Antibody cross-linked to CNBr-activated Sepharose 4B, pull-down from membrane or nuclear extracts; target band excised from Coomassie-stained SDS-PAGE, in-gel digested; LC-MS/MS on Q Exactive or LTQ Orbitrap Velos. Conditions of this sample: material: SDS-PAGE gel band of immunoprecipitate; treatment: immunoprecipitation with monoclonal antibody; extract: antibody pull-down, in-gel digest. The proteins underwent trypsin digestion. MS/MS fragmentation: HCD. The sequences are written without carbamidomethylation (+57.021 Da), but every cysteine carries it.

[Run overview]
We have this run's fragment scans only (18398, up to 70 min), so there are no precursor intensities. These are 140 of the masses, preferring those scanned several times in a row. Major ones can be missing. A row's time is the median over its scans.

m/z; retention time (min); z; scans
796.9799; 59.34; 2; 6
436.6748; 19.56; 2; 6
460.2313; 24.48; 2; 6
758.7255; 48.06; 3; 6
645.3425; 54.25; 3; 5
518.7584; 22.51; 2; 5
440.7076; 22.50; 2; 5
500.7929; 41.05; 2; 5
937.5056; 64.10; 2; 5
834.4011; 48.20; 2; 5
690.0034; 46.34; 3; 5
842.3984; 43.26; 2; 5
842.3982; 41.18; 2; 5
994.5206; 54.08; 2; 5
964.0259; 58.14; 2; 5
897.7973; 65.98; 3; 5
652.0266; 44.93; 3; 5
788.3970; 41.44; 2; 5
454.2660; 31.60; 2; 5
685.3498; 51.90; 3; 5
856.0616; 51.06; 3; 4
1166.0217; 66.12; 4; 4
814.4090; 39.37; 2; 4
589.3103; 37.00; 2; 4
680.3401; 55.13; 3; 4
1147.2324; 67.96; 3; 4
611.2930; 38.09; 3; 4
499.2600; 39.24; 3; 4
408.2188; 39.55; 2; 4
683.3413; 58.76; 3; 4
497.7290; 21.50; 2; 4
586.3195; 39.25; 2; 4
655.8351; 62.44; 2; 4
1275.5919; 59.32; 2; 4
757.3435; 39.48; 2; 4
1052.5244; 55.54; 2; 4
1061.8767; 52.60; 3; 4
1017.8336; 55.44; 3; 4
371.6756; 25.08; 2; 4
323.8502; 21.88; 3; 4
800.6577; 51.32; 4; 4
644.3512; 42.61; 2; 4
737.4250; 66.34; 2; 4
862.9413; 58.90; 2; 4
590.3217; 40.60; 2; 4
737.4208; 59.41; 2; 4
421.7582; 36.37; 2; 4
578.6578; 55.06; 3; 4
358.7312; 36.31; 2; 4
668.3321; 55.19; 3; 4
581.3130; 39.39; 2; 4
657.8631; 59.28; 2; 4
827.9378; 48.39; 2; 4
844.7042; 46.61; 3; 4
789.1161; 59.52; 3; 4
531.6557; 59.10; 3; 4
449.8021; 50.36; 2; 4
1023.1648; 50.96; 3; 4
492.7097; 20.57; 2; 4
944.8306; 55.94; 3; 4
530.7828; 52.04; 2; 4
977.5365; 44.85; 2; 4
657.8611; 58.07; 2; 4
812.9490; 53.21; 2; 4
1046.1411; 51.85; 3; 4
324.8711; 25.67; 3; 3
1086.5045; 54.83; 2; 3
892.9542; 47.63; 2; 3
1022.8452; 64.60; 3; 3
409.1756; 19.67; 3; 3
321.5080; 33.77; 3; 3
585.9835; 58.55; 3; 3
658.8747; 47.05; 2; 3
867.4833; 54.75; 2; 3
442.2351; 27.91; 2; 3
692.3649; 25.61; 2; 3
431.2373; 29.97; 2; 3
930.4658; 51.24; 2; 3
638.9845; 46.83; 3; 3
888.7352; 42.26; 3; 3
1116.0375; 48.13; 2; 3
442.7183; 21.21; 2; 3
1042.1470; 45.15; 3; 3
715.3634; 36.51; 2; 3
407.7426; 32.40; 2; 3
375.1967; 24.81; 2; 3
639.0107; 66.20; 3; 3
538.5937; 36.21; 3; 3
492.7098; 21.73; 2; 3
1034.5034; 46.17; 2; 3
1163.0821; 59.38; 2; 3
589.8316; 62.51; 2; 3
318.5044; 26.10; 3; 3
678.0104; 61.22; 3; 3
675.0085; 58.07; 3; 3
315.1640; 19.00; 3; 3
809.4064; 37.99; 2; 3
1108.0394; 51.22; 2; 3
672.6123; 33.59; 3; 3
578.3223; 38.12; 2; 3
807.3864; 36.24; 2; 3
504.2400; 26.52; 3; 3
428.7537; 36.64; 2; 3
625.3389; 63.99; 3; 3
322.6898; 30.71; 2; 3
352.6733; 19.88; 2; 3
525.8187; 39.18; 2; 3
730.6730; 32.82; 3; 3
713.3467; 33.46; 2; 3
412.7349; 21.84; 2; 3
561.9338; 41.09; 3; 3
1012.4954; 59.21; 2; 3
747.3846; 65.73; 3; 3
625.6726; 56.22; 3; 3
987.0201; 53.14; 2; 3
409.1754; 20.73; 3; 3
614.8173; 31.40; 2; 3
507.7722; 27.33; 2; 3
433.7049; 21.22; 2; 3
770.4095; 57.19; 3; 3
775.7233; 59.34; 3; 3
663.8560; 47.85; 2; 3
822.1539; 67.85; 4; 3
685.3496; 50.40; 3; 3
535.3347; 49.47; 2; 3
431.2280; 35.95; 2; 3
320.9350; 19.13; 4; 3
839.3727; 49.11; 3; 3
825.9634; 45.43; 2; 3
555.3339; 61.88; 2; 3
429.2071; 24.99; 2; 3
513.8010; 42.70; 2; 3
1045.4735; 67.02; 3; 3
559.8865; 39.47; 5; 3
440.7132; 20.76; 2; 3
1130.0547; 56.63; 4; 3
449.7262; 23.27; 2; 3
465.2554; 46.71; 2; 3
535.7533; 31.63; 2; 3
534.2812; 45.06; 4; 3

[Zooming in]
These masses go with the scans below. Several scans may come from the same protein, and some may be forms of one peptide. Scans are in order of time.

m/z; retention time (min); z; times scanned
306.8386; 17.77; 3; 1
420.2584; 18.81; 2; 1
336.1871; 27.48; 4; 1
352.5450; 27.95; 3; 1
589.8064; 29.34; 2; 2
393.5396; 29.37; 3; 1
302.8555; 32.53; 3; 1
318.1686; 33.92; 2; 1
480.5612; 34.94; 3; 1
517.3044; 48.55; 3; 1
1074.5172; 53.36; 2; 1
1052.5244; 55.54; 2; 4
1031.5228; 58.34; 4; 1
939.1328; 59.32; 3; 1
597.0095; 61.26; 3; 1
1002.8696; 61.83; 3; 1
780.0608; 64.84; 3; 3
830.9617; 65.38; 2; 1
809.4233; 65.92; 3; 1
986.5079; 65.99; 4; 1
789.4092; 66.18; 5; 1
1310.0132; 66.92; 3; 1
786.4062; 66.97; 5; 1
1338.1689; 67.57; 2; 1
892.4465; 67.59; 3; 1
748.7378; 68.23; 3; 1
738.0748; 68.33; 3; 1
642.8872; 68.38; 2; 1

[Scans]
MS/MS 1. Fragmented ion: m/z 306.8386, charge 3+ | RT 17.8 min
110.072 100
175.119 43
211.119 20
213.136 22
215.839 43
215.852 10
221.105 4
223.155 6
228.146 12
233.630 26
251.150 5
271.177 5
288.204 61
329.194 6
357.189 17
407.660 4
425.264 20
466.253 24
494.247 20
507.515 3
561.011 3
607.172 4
Possible peptides:
#1 AREHHLR [99%]
Source protein: Beta-1,4-galactosyltransferase 3 (B4GALT3, O60512, Homo sapiens)
Ions assigned: 110.072 immonium H, 175.119 y1, 211.119 b2-NH3, 213.136 y3++, 223.155 internal HL-CO, 228.146 b2, 251.150 internal HL, 271.177 y2-NH3, 288.204 y2, 329.194 a3, 357.189 b3, 425.264 y3, 466.253 a4, 494.247 b4

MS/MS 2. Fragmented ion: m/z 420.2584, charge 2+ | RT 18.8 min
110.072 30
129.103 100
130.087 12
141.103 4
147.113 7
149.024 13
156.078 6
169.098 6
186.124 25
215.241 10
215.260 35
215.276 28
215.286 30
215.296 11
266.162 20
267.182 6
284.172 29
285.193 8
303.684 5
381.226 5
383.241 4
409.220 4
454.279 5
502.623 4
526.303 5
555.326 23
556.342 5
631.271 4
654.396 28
Possible peptides:
#1 GKVTAVHK [99%]
Source protein: Isocitrate dehydrogenase [NAD] subunit beta, mitochondrial (IDH3B, O43837, Homo sapiens)
Ions assigned: 110.072 immonium H, 129.103 y1-H2O, 130.087 y1-NH3, 147.113 y1, 169.098 b2-NH3, 186.124 b2, 266.162 y2-H2O, 267.182 b3-H2O, 284.172 y2, 285.193 b3, 383.241 y3, 409.220 internal TAVH, 454.279 y4, 555.326 y5, 556.342 b6, 654.396 y6

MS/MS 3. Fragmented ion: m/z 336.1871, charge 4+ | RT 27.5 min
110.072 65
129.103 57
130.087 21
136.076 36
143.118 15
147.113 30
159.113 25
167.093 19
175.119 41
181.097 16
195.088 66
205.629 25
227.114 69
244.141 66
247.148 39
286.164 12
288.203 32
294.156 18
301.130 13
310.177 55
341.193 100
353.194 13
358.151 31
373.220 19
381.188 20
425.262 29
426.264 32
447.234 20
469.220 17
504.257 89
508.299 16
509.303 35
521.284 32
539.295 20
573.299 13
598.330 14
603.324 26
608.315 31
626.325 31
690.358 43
Possible peptides:
#1 ISRPPTSVGHYK [99%]
Source protein: Beta-1,4-galactosyltransferase 3 (B4GALT3, O60512, Homo sapiens)
Ions assigned: 110.072 immonium H, 129.103 y1-H2O, 130.087 y1-NH3, 136.076 immonium Y, 147.113 y1, 294.156 internal VGH, 310.177 y2, 341.193 internal SRP, 358.151 internal GHY, 381.188 internal SVGH, 447.234 y3, 504.257 y4, 603.324 y5, 690.358 y6

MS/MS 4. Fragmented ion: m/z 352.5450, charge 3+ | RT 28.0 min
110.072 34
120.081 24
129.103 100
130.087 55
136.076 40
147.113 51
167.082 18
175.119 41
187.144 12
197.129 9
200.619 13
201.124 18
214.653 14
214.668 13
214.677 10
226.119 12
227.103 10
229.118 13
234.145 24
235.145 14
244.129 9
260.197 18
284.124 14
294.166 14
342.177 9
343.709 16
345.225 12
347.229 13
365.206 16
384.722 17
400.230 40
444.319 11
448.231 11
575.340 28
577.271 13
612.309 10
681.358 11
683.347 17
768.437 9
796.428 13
Possible peptides:
#1 RKDPDALLK [99%]
Source protein: Integrin alpha-L (ITGAL, P20701, Homo sapiens)
Ions assigned: 129.103 y1-H2O, 130.087 y1-NH3, 147.113 y1, 187.144 y3++, 200.619 b3++, 260.197 y2, 284.124 internal PDA, 342.177 b6++, 400.230 b3, 444.319 y4, 612.309 b5, 683.347 b6, 768.437 a7, 796.428 b7

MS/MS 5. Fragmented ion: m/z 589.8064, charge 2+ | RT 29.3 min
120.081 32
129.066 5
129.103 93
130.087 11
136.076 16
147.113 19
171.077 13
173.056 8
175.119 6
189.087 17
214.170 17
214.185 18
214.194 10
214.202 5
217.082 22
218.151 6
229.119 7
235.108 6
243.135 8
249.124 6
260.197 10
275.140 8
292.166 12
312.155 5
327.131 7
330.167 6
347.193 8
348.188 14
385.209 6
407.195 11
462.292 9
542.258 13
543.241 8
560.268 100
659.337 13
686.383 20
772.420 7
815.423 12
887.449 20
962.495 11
Possible peptides:
#1 YKDLVPDNSK [99%]
Source protein: RNA transcription, translation and transport factor protein (RTRAF, Q9Y224, Homo sapiens)
Ions assigned: 129.103 y1-H2O, 130.087 y1-NH3, 136.076 immonium Y, 147.113 y1, 229.119 internal DL, 275.140 b2-NH3, 292.166 b2, 312.155 internal VPD, 327.131 internal PDN, 348.188 y3, 407.195 b3, 542.258 y5-H2O, 543.241 y5-NH3, 560.268 y5, 659.337 y6, 772.420 y7, 887.449 y8

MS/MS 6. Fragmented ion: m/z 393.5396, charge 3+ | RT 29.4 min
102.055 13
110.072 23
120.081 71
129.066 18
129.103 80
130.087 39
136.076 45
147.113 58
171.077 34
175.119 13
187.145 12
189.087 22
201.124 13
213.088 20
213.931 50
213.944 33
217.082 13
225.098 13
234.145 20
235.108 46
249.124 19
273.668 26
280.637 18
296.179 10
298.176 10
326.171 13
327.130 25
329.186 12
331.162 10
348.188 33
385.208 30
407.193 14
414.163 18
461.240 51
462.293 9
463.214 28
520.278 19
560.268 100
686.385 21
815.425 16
Same neutral mass as scan 5, in a different charge state and at about the same time. Shared peaks include that scan's b3, y1, y3 and y5.
Possible peptides:
#1 YKDLVPDNSK [99%]
Source protein: RNA transcription, translation and transport factor protein (RTRAF, Q9Y224, Homo sapiens)
Ions assigned: 129.103 y1-H2O, 130.087 y1-NH3, 136.076 immonium Y, 147.113 y1, 234.145 y2, 280.637 y5++, 327.130 internal PDN, 331.162 y3-NH3, 348.188 y3, 407.193 b3, 414.163 internal PDNS, 463.214 y4, 520.278 b4, 560.268 y5

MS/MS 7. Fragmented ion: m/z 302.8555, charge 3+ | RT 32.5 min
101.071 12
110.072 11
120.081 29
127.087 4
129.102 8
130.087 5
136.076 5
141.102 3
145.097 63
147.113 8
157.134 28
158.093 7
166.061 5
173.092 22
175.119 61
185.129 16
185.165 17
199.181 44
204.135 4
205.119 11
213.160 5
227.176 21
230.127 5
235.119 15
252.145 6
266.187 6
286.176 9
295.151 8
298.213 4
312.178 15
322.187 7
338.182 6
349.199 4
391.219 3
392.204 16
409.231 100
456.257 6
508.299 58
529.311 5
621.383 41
Possible peptides:
#1 TAIIVPHR [99%]
Source protein: Beta-1,4-galactosyltransferase 3 (B4GALT3, O60512, Homo sapiens)
Ions assigned: 110.072 immonium H, 145.097 a2, 157.134 internal AI-CO, 158.093 y1-NH3, 173.092 b2, 175.119 y1, 185.129 internal AI, 185.165 internal IV-CO, 199.181 internal II-CO, 205.119 y3++, 213.160 internal IV, 227.176 internal II, 235.119 internal PH, 286.176 b3, 295.151 y2-NH3, 298.213 internal AII, 312.178 y2, 391.219 y3-H2O, 392.204 y3-NH3, 409.231 y3, 508.299 y4, 621.383 y5

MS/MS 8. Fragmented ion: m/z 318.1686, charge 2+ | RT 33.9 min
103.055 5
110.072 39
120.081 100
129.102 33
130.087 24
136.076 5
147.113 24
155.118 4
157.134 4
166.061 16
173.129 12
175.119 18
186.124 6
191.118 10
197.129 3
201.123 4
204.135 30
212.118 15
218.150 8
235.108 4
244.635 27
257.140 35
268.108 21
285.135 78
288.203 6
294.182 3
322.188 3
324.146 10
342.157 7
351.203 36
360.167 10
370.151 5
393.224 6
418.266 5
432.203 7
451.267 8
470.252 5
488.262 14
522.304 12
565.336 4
Possible peptides: unknown

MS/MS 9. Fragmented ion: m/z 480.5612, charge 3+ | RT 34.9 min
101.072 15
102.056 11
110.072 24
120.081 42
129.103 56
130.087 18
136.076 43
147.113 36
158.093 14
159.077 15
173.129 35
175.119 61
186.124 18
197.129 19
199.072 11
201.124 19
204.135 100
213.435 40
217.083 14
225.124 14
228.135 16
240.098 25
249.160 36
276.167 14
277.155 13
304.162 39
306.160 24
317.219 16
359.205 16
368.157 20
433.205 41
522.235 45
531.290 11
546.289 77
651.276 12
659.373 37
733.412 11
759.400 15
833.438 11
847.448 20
Possible peptides:
#1 TGTAEM[+15.9949]SSILEER [99%]
Source protein: ATP synthase F(1) complex subunit alpha, mitochondrial (ATP5F1A, P25705, Homo sapiens)
Ions assigned: 102.056 immonium E, 158.093 y1-NH3, 159.077 b2, 175.119 y1, 304.162 y2, 433.205 y3, 546.289 y4, 659.373 y5, 833.438 y7

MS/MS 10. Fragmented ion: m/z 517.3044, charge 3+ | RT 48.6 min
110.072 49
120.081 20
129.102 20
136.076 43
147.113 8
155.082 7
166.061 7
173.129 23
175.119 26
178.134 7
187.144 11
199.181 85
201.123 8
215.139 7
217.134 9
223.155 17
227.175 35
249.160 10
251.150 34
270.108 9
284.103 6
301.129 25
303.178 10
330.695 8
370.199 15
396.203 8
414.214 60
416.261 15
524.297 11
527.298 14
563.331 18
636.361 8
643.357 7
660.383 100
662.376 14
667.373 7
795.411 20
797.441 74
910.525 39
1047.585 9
Possible peptides:
#1 LLLYHLHPFLQR [99%]
Source protein: Beta-1,4-galactosyltransferase 3 (B4GALT3, O60512, Homo sapiens)
Ions assigned: 110.072 immonium H, 120.081 immonium F, 136.076 immonium Y, 175.119 y1, 199.181 a2, 223.155 internal HL-CO, 227.175 b2, 251.150 internal HL, 301.129 internal YH, 303.178 y2, 330.695 y5++, 414.214 internal LYH, 416.261 y3, 524.297 y8++, 527.298 internal LLYH, 563.331 y4, 643.357 y5-NH3, 660.383 y5, 662.376 y10++, 797.441 y6, 910.525 y7, 1047.585 y8

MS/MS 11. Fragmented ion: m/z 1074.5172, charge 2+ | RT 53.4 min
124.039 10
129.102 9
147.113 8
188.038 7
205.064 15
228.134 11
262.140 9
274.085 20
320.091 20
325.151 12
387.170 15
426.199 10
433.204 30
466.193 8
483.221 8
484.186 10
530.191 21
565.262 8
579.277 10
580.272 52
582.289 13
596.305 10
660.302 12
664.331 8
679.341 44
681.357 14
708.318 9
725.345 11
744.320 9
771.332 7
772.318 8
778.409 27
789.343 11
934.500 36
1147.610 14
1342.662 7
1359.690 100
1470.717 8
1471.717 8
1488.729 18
Possible peptides:
#1 GM[+15.9949]S[+27.9949]LNLEPDNVGVVVFGNDK [55%]
#2 something unlisted [45%]
Source protein: ATP synthase F(1) complex subunit alpha, mitochondrial (ATP5F1A, P25705, Homo sapiens), if the peptide is right
Ions assigned: 129.102 y1-H2O, 147.113 y1, 205.064 b2, 228.134 internal LN, 262.140 y2, 320.091 b3, 426.199 internal PDNV, 433.204 y4, 483.221 b5-CH4SO, 530.191 b5-NH3, 580.272 y5, 582.289 internal PDNVGV, 596.305 b6-CH4SO, 660.302 b6, 679.341 y6, 725.345 b7-CH4SO, 771.332 b7-H2O, 772.318 b7-NH3, 778.409 y7, 789.343 b7, 934.500 y9, 1147.610 y11, 1342.662 y13-NH3, 1359.690 y13, 1470.717 y14-H2O, 1471.717 y14-NH3, 1488.729 y14

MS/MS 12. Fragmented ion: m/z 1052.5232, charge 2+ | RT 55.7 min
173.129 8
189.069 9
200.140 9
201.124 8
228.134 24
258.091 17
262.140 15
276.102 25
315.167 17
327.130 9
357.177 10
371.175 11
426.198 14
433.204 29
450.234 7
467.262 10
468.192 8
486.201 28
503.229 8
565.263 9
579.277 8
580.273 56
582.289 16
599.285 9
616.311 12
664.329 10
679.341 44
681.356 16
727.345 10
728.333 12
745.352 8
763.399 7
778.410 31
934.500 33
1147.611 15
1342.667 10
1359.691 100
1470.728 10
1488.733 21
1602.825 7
Possible peptides:
#1 GMSLNLEPDNVGVVVFGNDK [99%]
Source protein: ATP synthase F(1) complex subunit alpha, mitochondrial (ATP5F1A, P25705, Homo sapiens)
Ions assigned: 173.129 internal SL-CO, 189.069 b2, 200.140 internal LN-CO, 201.124 internal SL, 228.134 internal LN, 258.091 b3-H2O, 262.140 y2, 276.102 b3, 315.167 internal SLN, 327.130 internal PDN, 357.177 internal NLE, 371.175 b4-H2O, 426.198 internal PDNV, 433.204 y4, 486.201 b5-NH3, 503.229 b5, 580.273 y5, 582.289 internal PDNVGV, 599.285 b6-NH3, 616.311 b6, 679.341 y6, 727.345 b7-H2O, 728.333 b7-NH3, 745.352 b7, 778.410 y7, 934.500 y9, 1147.611 y11, 1342.667 y13-NH3, 1359.691 y13, 1470.728 y14-H2O, 1488.733 y14

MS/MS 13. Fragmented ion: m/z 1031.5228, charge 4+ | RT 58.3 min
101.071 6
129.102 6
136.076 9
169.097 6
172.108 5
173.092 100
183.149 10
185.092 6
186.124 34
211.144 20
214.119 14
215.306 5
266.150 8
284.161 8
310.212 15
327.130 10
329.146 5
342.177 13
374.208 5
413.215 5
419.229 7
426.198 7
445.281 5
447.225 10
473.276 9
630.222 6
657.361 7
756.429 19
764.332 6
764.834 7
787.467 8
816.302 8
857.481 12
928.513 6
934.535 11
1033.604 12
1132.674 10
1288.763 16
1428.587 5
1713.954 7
Possible peptides:
#1 NVQAEEM[+15.9949]VEFSSGLKGMSLNLEPDNVGVVVFGNDKLIK [35%]
#2 NVQAEEMVEFSSGLKGM[+15.9949]SLNLEPDNVGVVVFGNDKLIK [25%]
#3 something unlisted [40%]
Source protein: ATP synthase F(1) complex subunit alpha, mitochondrial (ATP5F1A, P25705, Homo sapiens), if the peptide is right
Ions assigned, assuming the first: 101.071 immonium Q, 129.102 y1-H2O, 186.124 a2, 214.119 b2, 327.130 internal PDN, 329.146 internal QAE, 342.177 b3, 413.215 b4, 426.198 internal PDNV, 445.281 internal VVVF, 787.467 y7, 857.481 y16++, 934.535 y8, 1033.604 y9, 1132.674 y10, 1288.763 y12, 1713.954 y16

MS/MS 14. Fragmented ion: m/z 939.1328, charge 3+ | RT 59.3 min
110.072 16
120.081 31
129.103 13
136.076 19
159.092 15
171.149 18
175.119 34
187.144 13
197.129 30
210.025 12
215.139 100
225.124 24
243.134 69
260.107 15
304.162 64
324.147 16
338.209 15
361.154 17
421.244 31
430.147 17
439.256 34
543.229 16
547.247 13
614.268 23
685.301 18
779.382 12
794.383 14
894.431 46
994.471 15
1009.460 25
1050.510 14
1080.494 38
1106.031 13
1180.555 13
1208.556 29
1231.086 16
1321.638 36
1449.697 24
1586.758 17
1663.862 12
Possible peptides:
#1 ELLTMQLVDWHQLQADSFIQDER [99%]
Source protein: Nuclear pore complex protein Nup98-Nup96 (NUP98, P52948, Homo sapiens)
Ions assigned: 110.072 immonium H, 120.081 immonium F, 159.092 immonium W, 175.119 y1, 215.139 a2, 225.124 b2-H2O, 243.134 b2, 260.107 internal MQ, 304.162 y2, 324.147 internal WH, 338.209 b3-H2O, 361.154 internal TMQ, 439.256 b4-H2O, 547.247 y4, 894.431 y7, 1009.460 y8, 1050.510 y17++, 1080.494 y9, 1106.031 y18-NH3++, 1208.556 y10, 1321.638 y11, 1449.697 y12, 1586.758 y13

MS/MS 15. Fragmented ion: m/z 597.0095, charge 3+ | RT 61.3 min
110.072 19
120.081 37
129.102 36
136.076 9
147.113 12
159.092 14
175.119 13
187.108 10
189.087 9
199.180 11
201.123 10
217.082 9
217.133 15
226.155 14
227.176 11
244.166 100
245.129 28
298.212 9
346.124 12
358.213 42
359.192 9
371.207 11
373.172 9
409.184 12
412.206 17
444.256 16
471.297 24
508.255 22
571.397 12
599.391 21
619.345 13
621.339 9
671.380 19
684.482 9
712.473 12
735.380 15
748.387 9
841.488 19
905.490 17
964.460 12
Possible peptides:
#1 KIPFIILSEEFIDPK [99%]
Source protein: Vang-like protein 1 (VANGL1, Q8TAA9, Homo sapiens)
Ions assigned: 120.081 immonium F, 129.102 y1-H2O, 147.113 y1, 226.155 y2-H2O, 244.166 y2, 346.124 internal SEE, 358.213 internal IPF, 359.192 y3, 471.297 internal IPFI, 571.397 a5, 599.391 b5, 619.345 y5, 684.482 a6, 712.473 b6, 748.387 y6, 964.460 y8
Likely also present: ASVDVADLIGLNLVM[+15.9949]SR [z=3] - 175.119 y1, 373.172 b4, 409.184 y3, 508.255 y4, 621.339 y5, 735.380 y6, 905.490 y8

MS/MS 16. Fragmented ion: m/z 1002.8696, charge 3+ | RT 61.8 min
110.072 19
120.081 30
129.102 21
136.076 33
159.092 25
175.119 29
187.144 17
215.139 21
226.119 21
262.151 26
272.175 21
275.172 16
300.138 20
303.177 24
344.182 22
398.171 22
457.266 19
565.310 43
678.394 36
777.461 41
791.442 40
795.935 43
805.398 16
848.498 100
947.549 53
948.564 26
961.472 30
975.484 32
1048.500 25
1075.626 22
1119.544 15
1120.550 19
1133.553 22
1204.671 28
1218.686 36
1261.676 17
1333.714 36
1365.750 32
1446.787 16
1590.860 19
Possible peptides:
#1 LTELLKQGQYSPMAIEEQVAVIYAGVR [99%]
Source protein: ATP synthase F(1) complex subunit alpha, mitochondrial (ATP5F1A, P25705, Homo sapiens)
Ions assigned: 136.076 immonium Y, 175.119 y1, 187.144 a2, 215.139 b2, 300.138 internal PMA, 344.182 b3, 457.266 b4, 565.310 y5, 678.394 y6, 777.461 y7, 848.498 y8, 1075.626 y10, 1204.671 y11, 1261.676 b11, 1333.714 y12, 1446.787 y13

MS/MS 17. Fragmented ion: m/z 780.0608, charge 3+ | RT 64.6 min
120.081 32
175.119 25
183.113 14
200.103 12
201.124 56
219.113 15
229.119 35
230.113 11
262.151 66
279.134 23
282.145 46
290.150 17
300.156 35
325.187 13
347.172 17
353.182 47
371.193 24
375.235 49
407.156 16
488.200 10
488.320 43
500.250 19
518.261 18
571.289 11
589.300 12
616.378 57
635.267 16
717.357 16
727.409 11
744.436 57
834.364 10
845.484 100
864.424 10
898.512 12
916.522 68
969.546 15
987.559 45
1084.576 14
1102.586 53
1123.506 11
Possible peptides:
#1 EVAAFAQFGSDLDAATQQLLSR [99%]
Source protein: ATP synthase F(1) complex subunit alpha, mitochondrial (ATP5F1A, P25705, Homo sapiens)
Ions assigned: 120.081 immonium F, 175.119 y1, 200.103 internal AQ, 201.124 a2, 219.113 internal AF, 229.119 b2, 230.113 internal TQ, 262.151 y2, 282.145 b3-H2O, 290.150 internal AAF, 300.156 b3, 347.172 internal FAQ, 353.182 b4-H2O, 371.193 b4, 375.235 y3, 407.156 internal FGSD, 488.320 y4, 500.250 b5-H2O, 518.261 b5, 571.289 b6-H2O, 589.300 b6, 616.378 y5, 717.357 b7, 727.409 y6-NH3, 744.436 y6, 845.484 y7, 864.424 b8, 898.512 y8-H2O, 916.522 y8, 969.546 y9-H2O, 987.559 y9, 1084.576 y10-H2O, 1102.586 y10, 1123.506 b11

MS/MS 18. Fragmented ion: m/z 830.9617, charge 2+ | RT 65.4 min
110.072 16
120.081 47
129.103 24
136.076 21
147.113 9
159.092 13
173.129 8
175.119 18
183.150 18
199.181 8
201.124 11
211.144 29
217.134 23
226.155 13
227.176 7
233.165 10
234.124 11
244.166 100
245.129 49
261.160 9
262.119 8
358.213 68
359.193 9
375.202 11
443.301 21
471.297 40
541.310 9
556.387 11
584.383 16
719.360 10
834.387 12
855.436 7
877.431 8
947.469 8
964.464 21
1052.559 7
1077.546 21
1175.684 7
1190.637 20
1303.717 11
Against scan 15, this peptide measures about 128.10 Da lighter. The peaks in common include that scan's y1, y2, y3 and y8. Shifted by that mass: that scan's b5 to 471.297 (b4 here), b6 to 584.383 (b5 here).
Possible peptides:
#1 IPFIILSEEFIDPK [99%]
Source protein: Vang-like protein 1 (VANGL1, Q8TAA9, Homo sapiens)
Ions assigned: 120.081 immonium F, 129.103 y1-H2O, 147.113 y1, 173.129 internal LS-CO, 183.150 a2, 199.181 internal II-CO, 201.124 internal LS, 211.144 b2, 217.134 internal PF-CO, 226.155 y2-H2O, 227.176 internal II, 233.165 internal FI-CO, 244.166 y2, 245.129 internal PF, 261.160 internal FI, 358.213 b3, 359.193 y3, 443.301 a4, 471.297 b4, 556.387 a5, 584.383 b5, 877.431 y7, 964.464 y8, 1077.546 y9, 1190.637 y10, 1303.717 y11

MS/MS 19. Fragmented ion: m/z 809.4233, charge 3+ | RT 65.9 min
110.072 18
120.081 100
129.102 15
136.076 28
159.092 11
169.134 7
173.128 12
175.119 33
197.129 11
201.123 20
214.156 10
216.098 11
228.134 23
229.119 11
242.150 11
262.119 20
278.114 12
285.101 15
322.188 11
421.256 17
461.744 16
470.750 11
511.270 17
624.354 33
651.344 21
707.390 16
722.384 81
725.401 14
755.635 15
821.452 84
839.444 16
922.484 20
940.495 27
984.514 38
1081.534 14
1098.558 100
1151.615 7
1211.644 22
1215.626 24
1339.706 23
Possible peptides:
#1 HM[+15.9949]LLLTNTFGAINYVATEVFR [99%]
Source protein: Integrin alpha-L (ITGAL, P20701, Homo sapiens)
Ions assigned: 110.072 immonium H, 120.081 immonium F, 136.076 immonium Y, 175.119 y1, 201.123 internal EV-CO, 216.098 internal TN, 228.134 internal IN, 229.119 internal EV, 242.150 internal GAI, 278.114 internal NY, 285.101 b2, 322.188 y2, 421.256 y3, 461.744 b8-H2O++, 470.750 b8++, 511.270 b4, 624.354 b5, 651.344 y5, 707.390 b6-H2O, 722.384 y6, 725.401 b6, 821.452 y7, 839.444 b7, 922.484 b8-H2O, 940.495 b8, 984.514 y8, 1081.534 y9-NH3, 1098.558 y9, 1151.615 b11-CH4SO, 1211.644 y10, 1215.626 b11, 1339.706 y12

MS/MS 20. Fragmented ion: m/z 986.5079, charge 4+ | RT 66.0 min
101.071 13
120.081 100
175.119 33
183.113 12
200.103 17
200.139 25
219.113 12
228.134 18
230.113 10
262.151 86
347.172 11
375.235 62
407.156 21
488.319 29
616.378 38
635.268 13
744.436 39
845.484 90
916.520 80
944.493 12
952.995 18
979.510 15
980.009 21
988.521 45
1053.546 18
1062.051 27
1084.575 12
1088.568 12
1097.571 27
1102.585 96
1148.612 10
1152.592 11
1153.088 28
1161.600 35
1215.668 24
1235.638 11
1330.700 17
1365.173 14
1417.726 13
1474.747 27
Relative to scan 17, the neutral mass is about 1604.84 Da heavier. Shared peaks include that scan's y2, y3, y4, y5, y6, y7, y8 and y10.
Possible peptides:
#1 QVAGTM[+15.9949]KLELAQYREVAAFAQFGSDLDAATQQLLSR [99%]
Source protein: ATP synthase F(1) complex subunit alpha, mitochondrial (ATP5F1A, P25705, Homo sapiens)
Ions assigned: 101.071 a1, 120.081 immonium F, 175.119 y1, 200.103 internal AQ, 200.139 a2, 219.113 internal AF, 228.134 b2, 230.113 internal TQ, 262.151 y2, 347.172 internal FAQ, 375.235 y3, 407.156 internal FGSD, 488.319 y4, 616.378 y5, 744.436 y6, 845.484 y7, 916.520 y8, 944.493 b17-NH3++, 952.995 b17++, 979.510 b18-H2O++, 980.009 b18-NH3++, 988.521 b18++, 1053.546 b19-NH3++, 1062.051 b19++, 1084.575 y10-H2O, 1088.568 b20-H2O++, 1097.571 b20++, 1102.585 y10, 1152.592 b21-H2O++, 1153.088 b21-NH3++, 1161.600 b21++, 1215.668 y11, 1330.700 y12, 1417.726 y13, 1474.747 y14

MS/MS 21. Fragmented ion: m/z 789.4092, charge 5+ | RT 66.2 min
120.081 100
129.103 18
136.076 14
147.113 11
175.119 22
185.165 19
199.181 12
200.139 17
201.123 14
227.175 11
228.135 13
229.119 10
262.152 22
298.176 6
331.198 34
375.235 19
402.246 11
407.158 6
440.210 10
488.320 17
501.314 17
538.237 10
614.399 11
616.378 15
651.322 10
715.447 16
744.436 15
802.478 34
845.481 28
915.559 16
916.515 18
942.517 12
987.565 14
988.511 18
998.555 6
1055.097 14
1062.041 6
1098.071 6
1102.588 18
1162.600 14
Same neutral mass as scan 20, in a different charge state and at about the same time. The peaks in common include scan 20's y2, y3, y4, y5, y6, y7, y8 and y10.
Possible peptides:
#1 QVAGTM[+15.9949]KLELAQYREVAAFAQFGSDLDAATQQLLSR [90%]
Source protein: ATP synthase F(1) complex subunit alpha, mitochondrial (ATP5F1A, P25705, Homo sapiens)
Ions assigned: 120.081 immonium F, 136.076 immonium Y, 175.119 y1, 199.181 internal LL-CO, 200.139 a2, 201.123 internal LS, 227.175 internal LL, 228.135 b2, 229.119 internal EV, 262.152 y2, 375.235 y3, 407.158 internal FGSD, 440.210 b5-NH3, 488.320 y4, 616.378 y5, 744.436 y6, 845.481 y7, 916.515 y8, 987.565 y9, 988.511 b18++, 1102.588 y10
Likely also present: KPLVIIAEDVDGEALSTLVLNR [z=3] - 402.246 y3, 501.314 y4, 614.399 y5, 715.447 y6, 802.478 y7, 915.559 y8

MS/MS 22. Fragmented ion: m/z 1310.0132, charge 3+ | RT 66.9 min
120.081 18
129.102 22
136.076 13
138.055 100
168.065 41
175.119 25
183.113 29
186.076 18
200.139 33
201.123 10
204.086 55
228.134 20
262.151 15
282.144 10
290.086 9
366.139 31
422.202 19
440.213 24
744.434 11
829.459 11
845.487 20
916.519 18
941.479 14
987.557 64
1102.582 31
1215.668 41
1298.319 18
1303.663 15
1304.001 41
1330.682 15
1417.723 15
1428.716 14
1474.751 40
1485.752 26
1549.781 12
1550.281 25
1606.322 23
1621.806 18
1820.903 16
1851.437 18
Possible peptides:
#1 QVAGTMKLELAQYREVAAFAQFGSDLDAATQQLLSR with an M+1 precursor [90%]
Source protein: ATP synthase F(1) complex subunit alpha, mitochondrial (ATP5F1A, P25705, Homo sapiens)
Ions assigned: 120.081 immonium F, 136.076 immonium Y, 175.119 y1, 183.113 internal LS-H2O, 200.139 a2, 201.123 internal LS, 228.134 b2, 262.151 y2, 282.144 b3-NH3, 440.213 b5-NH3, 744.434 y6, 829.459 b8, 845.487 y7, 916.519 y8, 941.479 b9-NH3, 987.557 y9, 1102.582 y10, 1215.668 y11, 1303.663 precursor-H2O+++, 1304.001 precursor-NH3+++, 1417.723 y13, 1428.716 y26++, 1474.751 y14, 1549.781 y28++, 1550.281 y28++ isotope, 1606.322 y29++, 1621.806 y15, 1820.903 y17

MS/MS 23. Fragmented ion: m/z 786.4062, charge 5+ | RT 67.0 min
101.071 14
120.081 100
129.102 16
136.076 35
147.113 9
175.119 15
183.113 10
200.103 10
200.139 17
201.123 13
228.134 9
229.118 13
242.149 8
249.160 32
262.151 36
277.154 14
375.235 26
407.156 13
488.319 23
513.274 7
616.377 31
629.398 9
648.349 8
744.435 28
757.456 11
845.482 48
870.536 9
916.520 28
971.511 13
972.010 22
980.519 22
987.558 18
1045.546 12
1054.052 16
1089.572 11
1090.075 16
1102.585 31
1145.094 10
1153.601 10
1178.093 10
Possible peptides:
#1 QVAGTMKLELAQYREVAAFAQFGSDLDAATQQLLSR with an M+1 precursor [90%]
Source protein: ATP synthase F(1) complex subunit alpha, mitochondrial (ATP5F1A, P25705, Homo sapiens)
Ions assigned: 101.071 a1, 120.081 immonium F, 136.076 immonium Y, 175.119 y1, 183.113 internal LS-H2O, 200.103 internal AQ, 200.139 a2, 201.123 internal LS, 228.134 b2, 229.118 internal EV, 242.149 internal QL, 262.151 y2, 375.235 y3, 407.156 internal FGSD, 488.319 y4, 616.377 y5, 744.435 y6, 845.482 y7, 916.520 y8, 971.511 b18-H2O++, 972.010 b18-NH3++, 980.519 b18++, 987.558 y9, 1045.546 b19-NH3++, 1054.052 b19++, 1089.572 b20++, 1090.075 b20++ isotope, 1102.585 y10, 1145.094 b21-NH3++, 1153.601 b21++

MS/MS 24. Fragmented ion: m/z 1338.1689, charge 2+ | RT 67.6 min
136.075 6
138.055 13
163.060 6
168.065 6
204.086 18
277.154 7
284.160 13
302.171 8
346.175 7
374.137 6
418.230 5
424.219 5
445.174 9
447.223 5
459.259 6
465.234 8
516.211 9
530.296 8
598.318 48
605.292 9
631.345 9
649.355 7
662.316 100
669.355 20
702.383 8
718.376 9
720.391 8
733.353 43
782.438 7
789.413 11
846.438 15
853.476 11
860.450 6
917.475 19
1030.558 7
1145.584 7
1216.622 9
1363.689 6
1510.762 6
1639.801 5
Possible peptides:
#1 TSLYLAASASAEFFADIALAPM[+15.9949]EAAK [99%]
Source protein: Solute carrier family 25 member 3 (SLC25A3, Q00325, Homo sapiens)
Ions assigned: 136.075 immonium Y, 277.154 internal LY, 284.160 b3-H2O, 302.171 b3, 374.137 internal PM[+15.9949]E, 418.230 y4, 445.174 internal APM[+15.9949]E, 447.223 b4-H2O, 465.234 b4, 516.211 internal PM[+15.9949]EAA, 598.318 y6-CH4SO, 631.345 b6-H2O, 649.355 b6, 662.316 y6, 669.355 y7-CH4SO, 702.383 b7-H2O, 720.391 b7, 733.353 y7, 782.438 y8-CH4SO, 789.413 b8-H2O, 846.438 y8, 853.476 y9-CH4SO, 860.450 b9-H2O, 917.475 y9, 1030.558 y10, 1145.584 y11, 1216.622 y12, 1363.689 y13, 1510.762 y14, 1639.801 y15

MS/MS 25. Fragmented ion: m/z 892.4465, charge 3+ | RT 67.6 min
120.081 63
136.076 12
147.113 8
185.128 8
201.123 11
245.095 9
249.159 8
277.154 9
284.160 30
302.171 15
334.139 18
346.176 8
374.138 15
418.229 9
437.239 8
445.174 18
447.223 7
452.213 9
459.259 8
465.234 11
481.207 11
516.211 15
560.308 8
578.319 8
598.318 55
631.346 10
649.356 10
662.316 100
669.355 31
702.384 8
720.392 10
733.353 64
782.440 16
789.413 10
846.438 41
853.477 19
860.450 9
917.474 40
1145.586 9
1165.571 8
The same neutral mass as scan 24, in a different charge state and at about the same time. The peaks in common include that scan's b6, b7, y4, y6, y7, y8, y9 and y11.
Possible peptides:
#1 TSLYLAASASAEFFADIALAPM[+15.9949]EAAK [99%]
Source protein: Solute carrier family 25 member 3 (SLC25A3, Q00325, Homo sapiens)
Ions assigned: 120.081 immonium F, 136.076 immonium Y, 147.113 y1, 185.128 internal LA, 201.123 y2-NH3, 245.095 internal PM[+15.9949], 249.159 internal LY-CO, 277.154 internal LY, 284.160 b3-H2O, 302.171 b3, 334.139 internal FAD, 374.138 internal PM[+15.9949]E, 418.229 y4, 437.239 a4, 445.174 internal APM[+15.9949]E, 447.223 b4-H2O, 465.234 b4, 481.207 internal FFAD, 516.211 internal PM[+15.9949]EAA, 560.308 b5-H2O, 578.319 b5, 598.318 y6-CH4SO, 631.346 b6-H2O, 649.356 b6, 662.316 y6, 669.355 y7-CH4SO, 702.384 b7-H2O, 720.392 b7, 733.353 y7, 782.440 y8-CH4SO, 789.413 b8-H2O, 846.438 y8, 853.477 y9-CH4SO, 860.450 b9-H2O, 917.474 y9, 1145.586 y11, 1165.571 b12

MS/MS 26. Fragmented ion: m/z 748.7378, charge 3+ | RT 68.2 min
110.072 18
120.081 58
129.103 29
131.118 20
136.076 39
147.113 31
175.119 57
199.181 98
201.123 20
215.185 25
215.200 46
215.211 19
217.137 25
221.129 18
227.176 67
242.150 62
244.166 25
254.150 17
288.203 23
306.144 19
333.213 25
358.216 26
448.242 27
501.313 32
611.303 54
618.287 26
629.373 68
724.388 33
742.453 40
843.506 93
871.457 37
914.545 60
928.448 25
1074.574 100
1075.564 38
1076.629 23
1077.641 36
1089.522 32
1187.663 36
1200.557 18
Possible peptides:
#1 IIMIGTLTALQW[+31.9898]FIYDSVK [90%]
Source protein: Solute carrier family 25 member 3 (SLC25A3, Q00325, Homo sapiens)
Ions assigned: 120.081 immonium F, 129.103 y1-H2O, 136.076 immonium Y, 147.113 y1, 199.181 a2, 227.176 b2, 242.150 internal LQ, 333.213 y3, 358.216 b3, 448.242 y4, 611.303 y5, 629.373 b6, 724.388 y6, 742.453 b7, 843.506 b8, 871.457 y7, 914.545 b9, 1089.522 y8, 1200.557 y9-NH3

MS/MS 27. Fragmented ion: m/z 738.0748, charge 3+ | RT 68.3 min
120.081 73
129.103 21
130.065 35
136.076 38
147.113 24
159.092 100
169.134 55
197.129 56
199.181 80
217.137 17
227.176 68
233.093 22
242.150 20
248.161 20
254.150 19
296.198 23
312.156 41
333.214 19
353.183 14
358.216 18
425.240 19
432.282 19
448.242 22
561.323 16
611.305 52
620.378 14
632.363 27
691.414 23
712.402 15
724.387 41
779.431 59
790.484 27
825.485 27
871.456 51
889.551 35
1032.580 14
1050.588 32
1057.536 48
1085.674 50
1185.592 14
Relative to scan 26, this peptide measures about 31.99 Da lighter. Shared peaks include scan 26's b2, b3, y1, y3, y4, y5, y6 and y7. Moved by the same mass: scan 26's y8 to 1057.536.
Possible peptides:
#1 IIMIGTLTALQWFIYDSVK [99%]
Source protein: Solute carrier family 25 member 3 (SLC25A3, Q00325, Homo sapiens)
Ions assigned: 120.081 immonium F, 129.103 y1-H2O, 136.076 immonium Y, 147.113 y1, 159.092 immonium W, 199.181 a2, 227.176 b2, 333.214 y3, 358.216 b3, 448.242 y4, 611.305 y5, 724.387 y6, 825.485 b8-H2O, 871.456 y7, 1057.536 y8, 1185.592 y9
Likely also present: QIQITQLFGVPVVVALNVFK [z=3] - 242.150 b2, 620.378 y5, 691.414 y6, 712.402 b6, 790.484 y7, 889.551 y8, 1085.674 y10

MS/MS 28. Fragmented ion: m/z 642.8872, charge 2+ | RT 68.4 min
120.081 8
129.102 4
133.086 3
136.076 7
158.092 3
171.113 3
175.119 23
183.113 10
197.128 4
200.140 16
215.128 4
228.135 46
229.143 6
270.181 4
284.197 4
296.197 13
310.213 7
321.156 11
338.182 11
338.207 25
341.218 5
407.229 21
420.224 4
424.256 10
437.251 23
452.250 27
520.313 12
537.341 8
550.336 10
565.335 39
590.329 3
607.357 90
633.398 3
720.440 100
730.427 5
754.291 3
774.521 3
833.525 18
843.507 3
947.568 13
Possible peptides:
#1 [-17.0265]-QLLNILGIVYR [99%]
Source protein: Alpha-1,4 glucan phosphorylase (Zm00014a_021686, A0A317Y6C4, Zea mays)
Ions assigned: 136.076 immonium Y, 158.092 y1-NH3, 171.113 internal LG, 175.119 y1, 197.128 a2, 200.140 internal LN-CO, 228.135 internal LN, 270.181 internal GIV, 284.197 internal ILG, 310.213 a3, 321.156 y2-NH3, 338.182 y2, 338.207 b3, 341.218 internal LLN, 420.224 y3-NH3, 424.256 a4, 437.251 y3, 452.250 b4, 537.341 a5, 550.336 y4, 565.335 b5, 590.329 y5-NH3, 607.357 y5, 720.440 y6, 833.525 y7, 947.568 y8

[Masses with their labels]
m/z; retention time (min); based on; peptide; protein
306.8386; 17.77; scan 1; AREHHLR; B4GALT3
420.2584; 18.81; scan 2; GKVTAVHK; IDH3B
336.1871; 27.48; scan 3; ISRPPTSVGHYK; B4GALT3
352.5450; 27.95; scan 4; RKDPDALLK; ITGAL
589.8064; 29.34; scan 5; YKDLVPDNSK; RTRAF
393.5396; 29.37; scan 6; YKDLVPDNSK; RTRAF
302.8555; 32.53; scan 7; TAIIVPHR; B4GALT3
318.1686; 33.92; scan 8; no label; -
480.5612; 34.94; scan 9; TGTAEM[+15.9949]SSILEER; ATP5F1A
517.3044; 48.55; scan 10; LLLYHLHPFLQR; B4GALT3
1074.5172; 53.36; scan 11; GM[+15.9949]S[+27.9949]LNLEPDNVGVVVFGNDK (uncertain); ATP5F1A, if the peptide is right
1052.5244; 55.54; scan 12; GMSLNLEPDNVGVVVFGNDK; ATP5F1A
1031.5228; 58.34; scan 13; NVQAEEM[+15.9949]VEFSSGLKGMSLNLEPDNVGVVVFGNDKLIK (only a guess); ATP5F1A, if the peptide is right
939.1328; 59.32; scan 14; ELLTMQLVDWHQLQADSFIQDER; NUP98
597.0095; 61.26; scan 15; KIPFIILSEEFIDPK; VANGL1
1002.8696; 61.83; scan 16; LTELLKQGQYSPMAIEEQVAVIYAGVR; ATP5F1A
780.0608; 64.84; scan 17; EVAAFAQFGSDLDAATQQLLSR; ATP5F1A
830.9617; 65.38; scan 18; IPFIILSEEFIDPK; VANGL1
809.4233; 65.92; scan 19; HM[+15.9949]LLLTNTFGAINYVATEVFR; ITGAL
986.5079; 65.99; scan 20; QVAGTM[+15.9949]KLELAQYREVAAFAQFGSDLDAATQQLLSR; ATP5F1A
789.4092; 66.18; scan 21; QVAGTM[+15.9949]KLELAQYREVAAFAQFGSDLDAATQQLLSR; ATP5F1A
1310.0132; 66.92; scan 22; QVAGTMKLELAQYREVAAFAQFGSDLDAATQQLLSR with an M+1 precursor; ATP5F1A
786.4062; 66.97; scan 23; QVAGTMKLELAQYREVAAFAQFGSDLDAATQQLLSR with an M+1 precursor; ATP5F1A
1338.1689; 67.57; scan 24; TSLYLAASASAEFFADIALAPM[+15.9949]EAAK; SLC25A3
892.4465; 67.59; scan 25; TSLYLAASASAEFFADIALAPM[+15.9949]EAAK; SLC25A3
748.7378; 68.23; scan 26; IIMIGTLTALQW[+31.9898]FIYDSVK; SLC25A3
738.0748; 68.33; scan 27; IIMIGTLTALQWFIYDSVK; SLC25A3
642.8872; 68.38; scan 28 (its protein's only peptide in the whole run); [-17.0265]-QLLNILGIVYR; Alpha-1,4 glucan phosphorylase (A0A317Y6C4) (rests on one peptide)

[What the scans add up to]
- Scans 1, 3, 7 and 10: 4 peptides of Beta-1,4-galactosyltransferase 3 (B4GALT3, O60512, Homo sapiens). These scans cover residues 125-151 and 276-287 of its 393 residues.
- Scans 4 and 19: 2 peptides of Integrin alpha-L (ITGAL, P20701, Homo sapiens). These scans cover residues 214-222 and 226-246 of its 1170 residues.
- Scans 9, 12, 16, 17, 20, 21, 22 and 23: 5 peptides of ATP synthase F(1) complex subunit alpha, mitochondrial (ATP5F1A, P25705, Homo sapiens). These scans cover residues 46-58, 104-123, 428-463 and 467-493 of its 553 residues. Scans 11 and 13 may belong here too.
- Scans 15 and 18: 2 peptides of Vang-like protein 1 (VANGL1, Q8TAA9, Homo sapiens). These scans cover residues 496-510 of its 524 residues.
- Scans 24, 25, 26 and 27: 2 peptides of Solute carrier family 25 member 3 (SLC25A3, Q00325, Homo sapiens). These scans cover residues 162-187 and 319-337 of its 362 residues.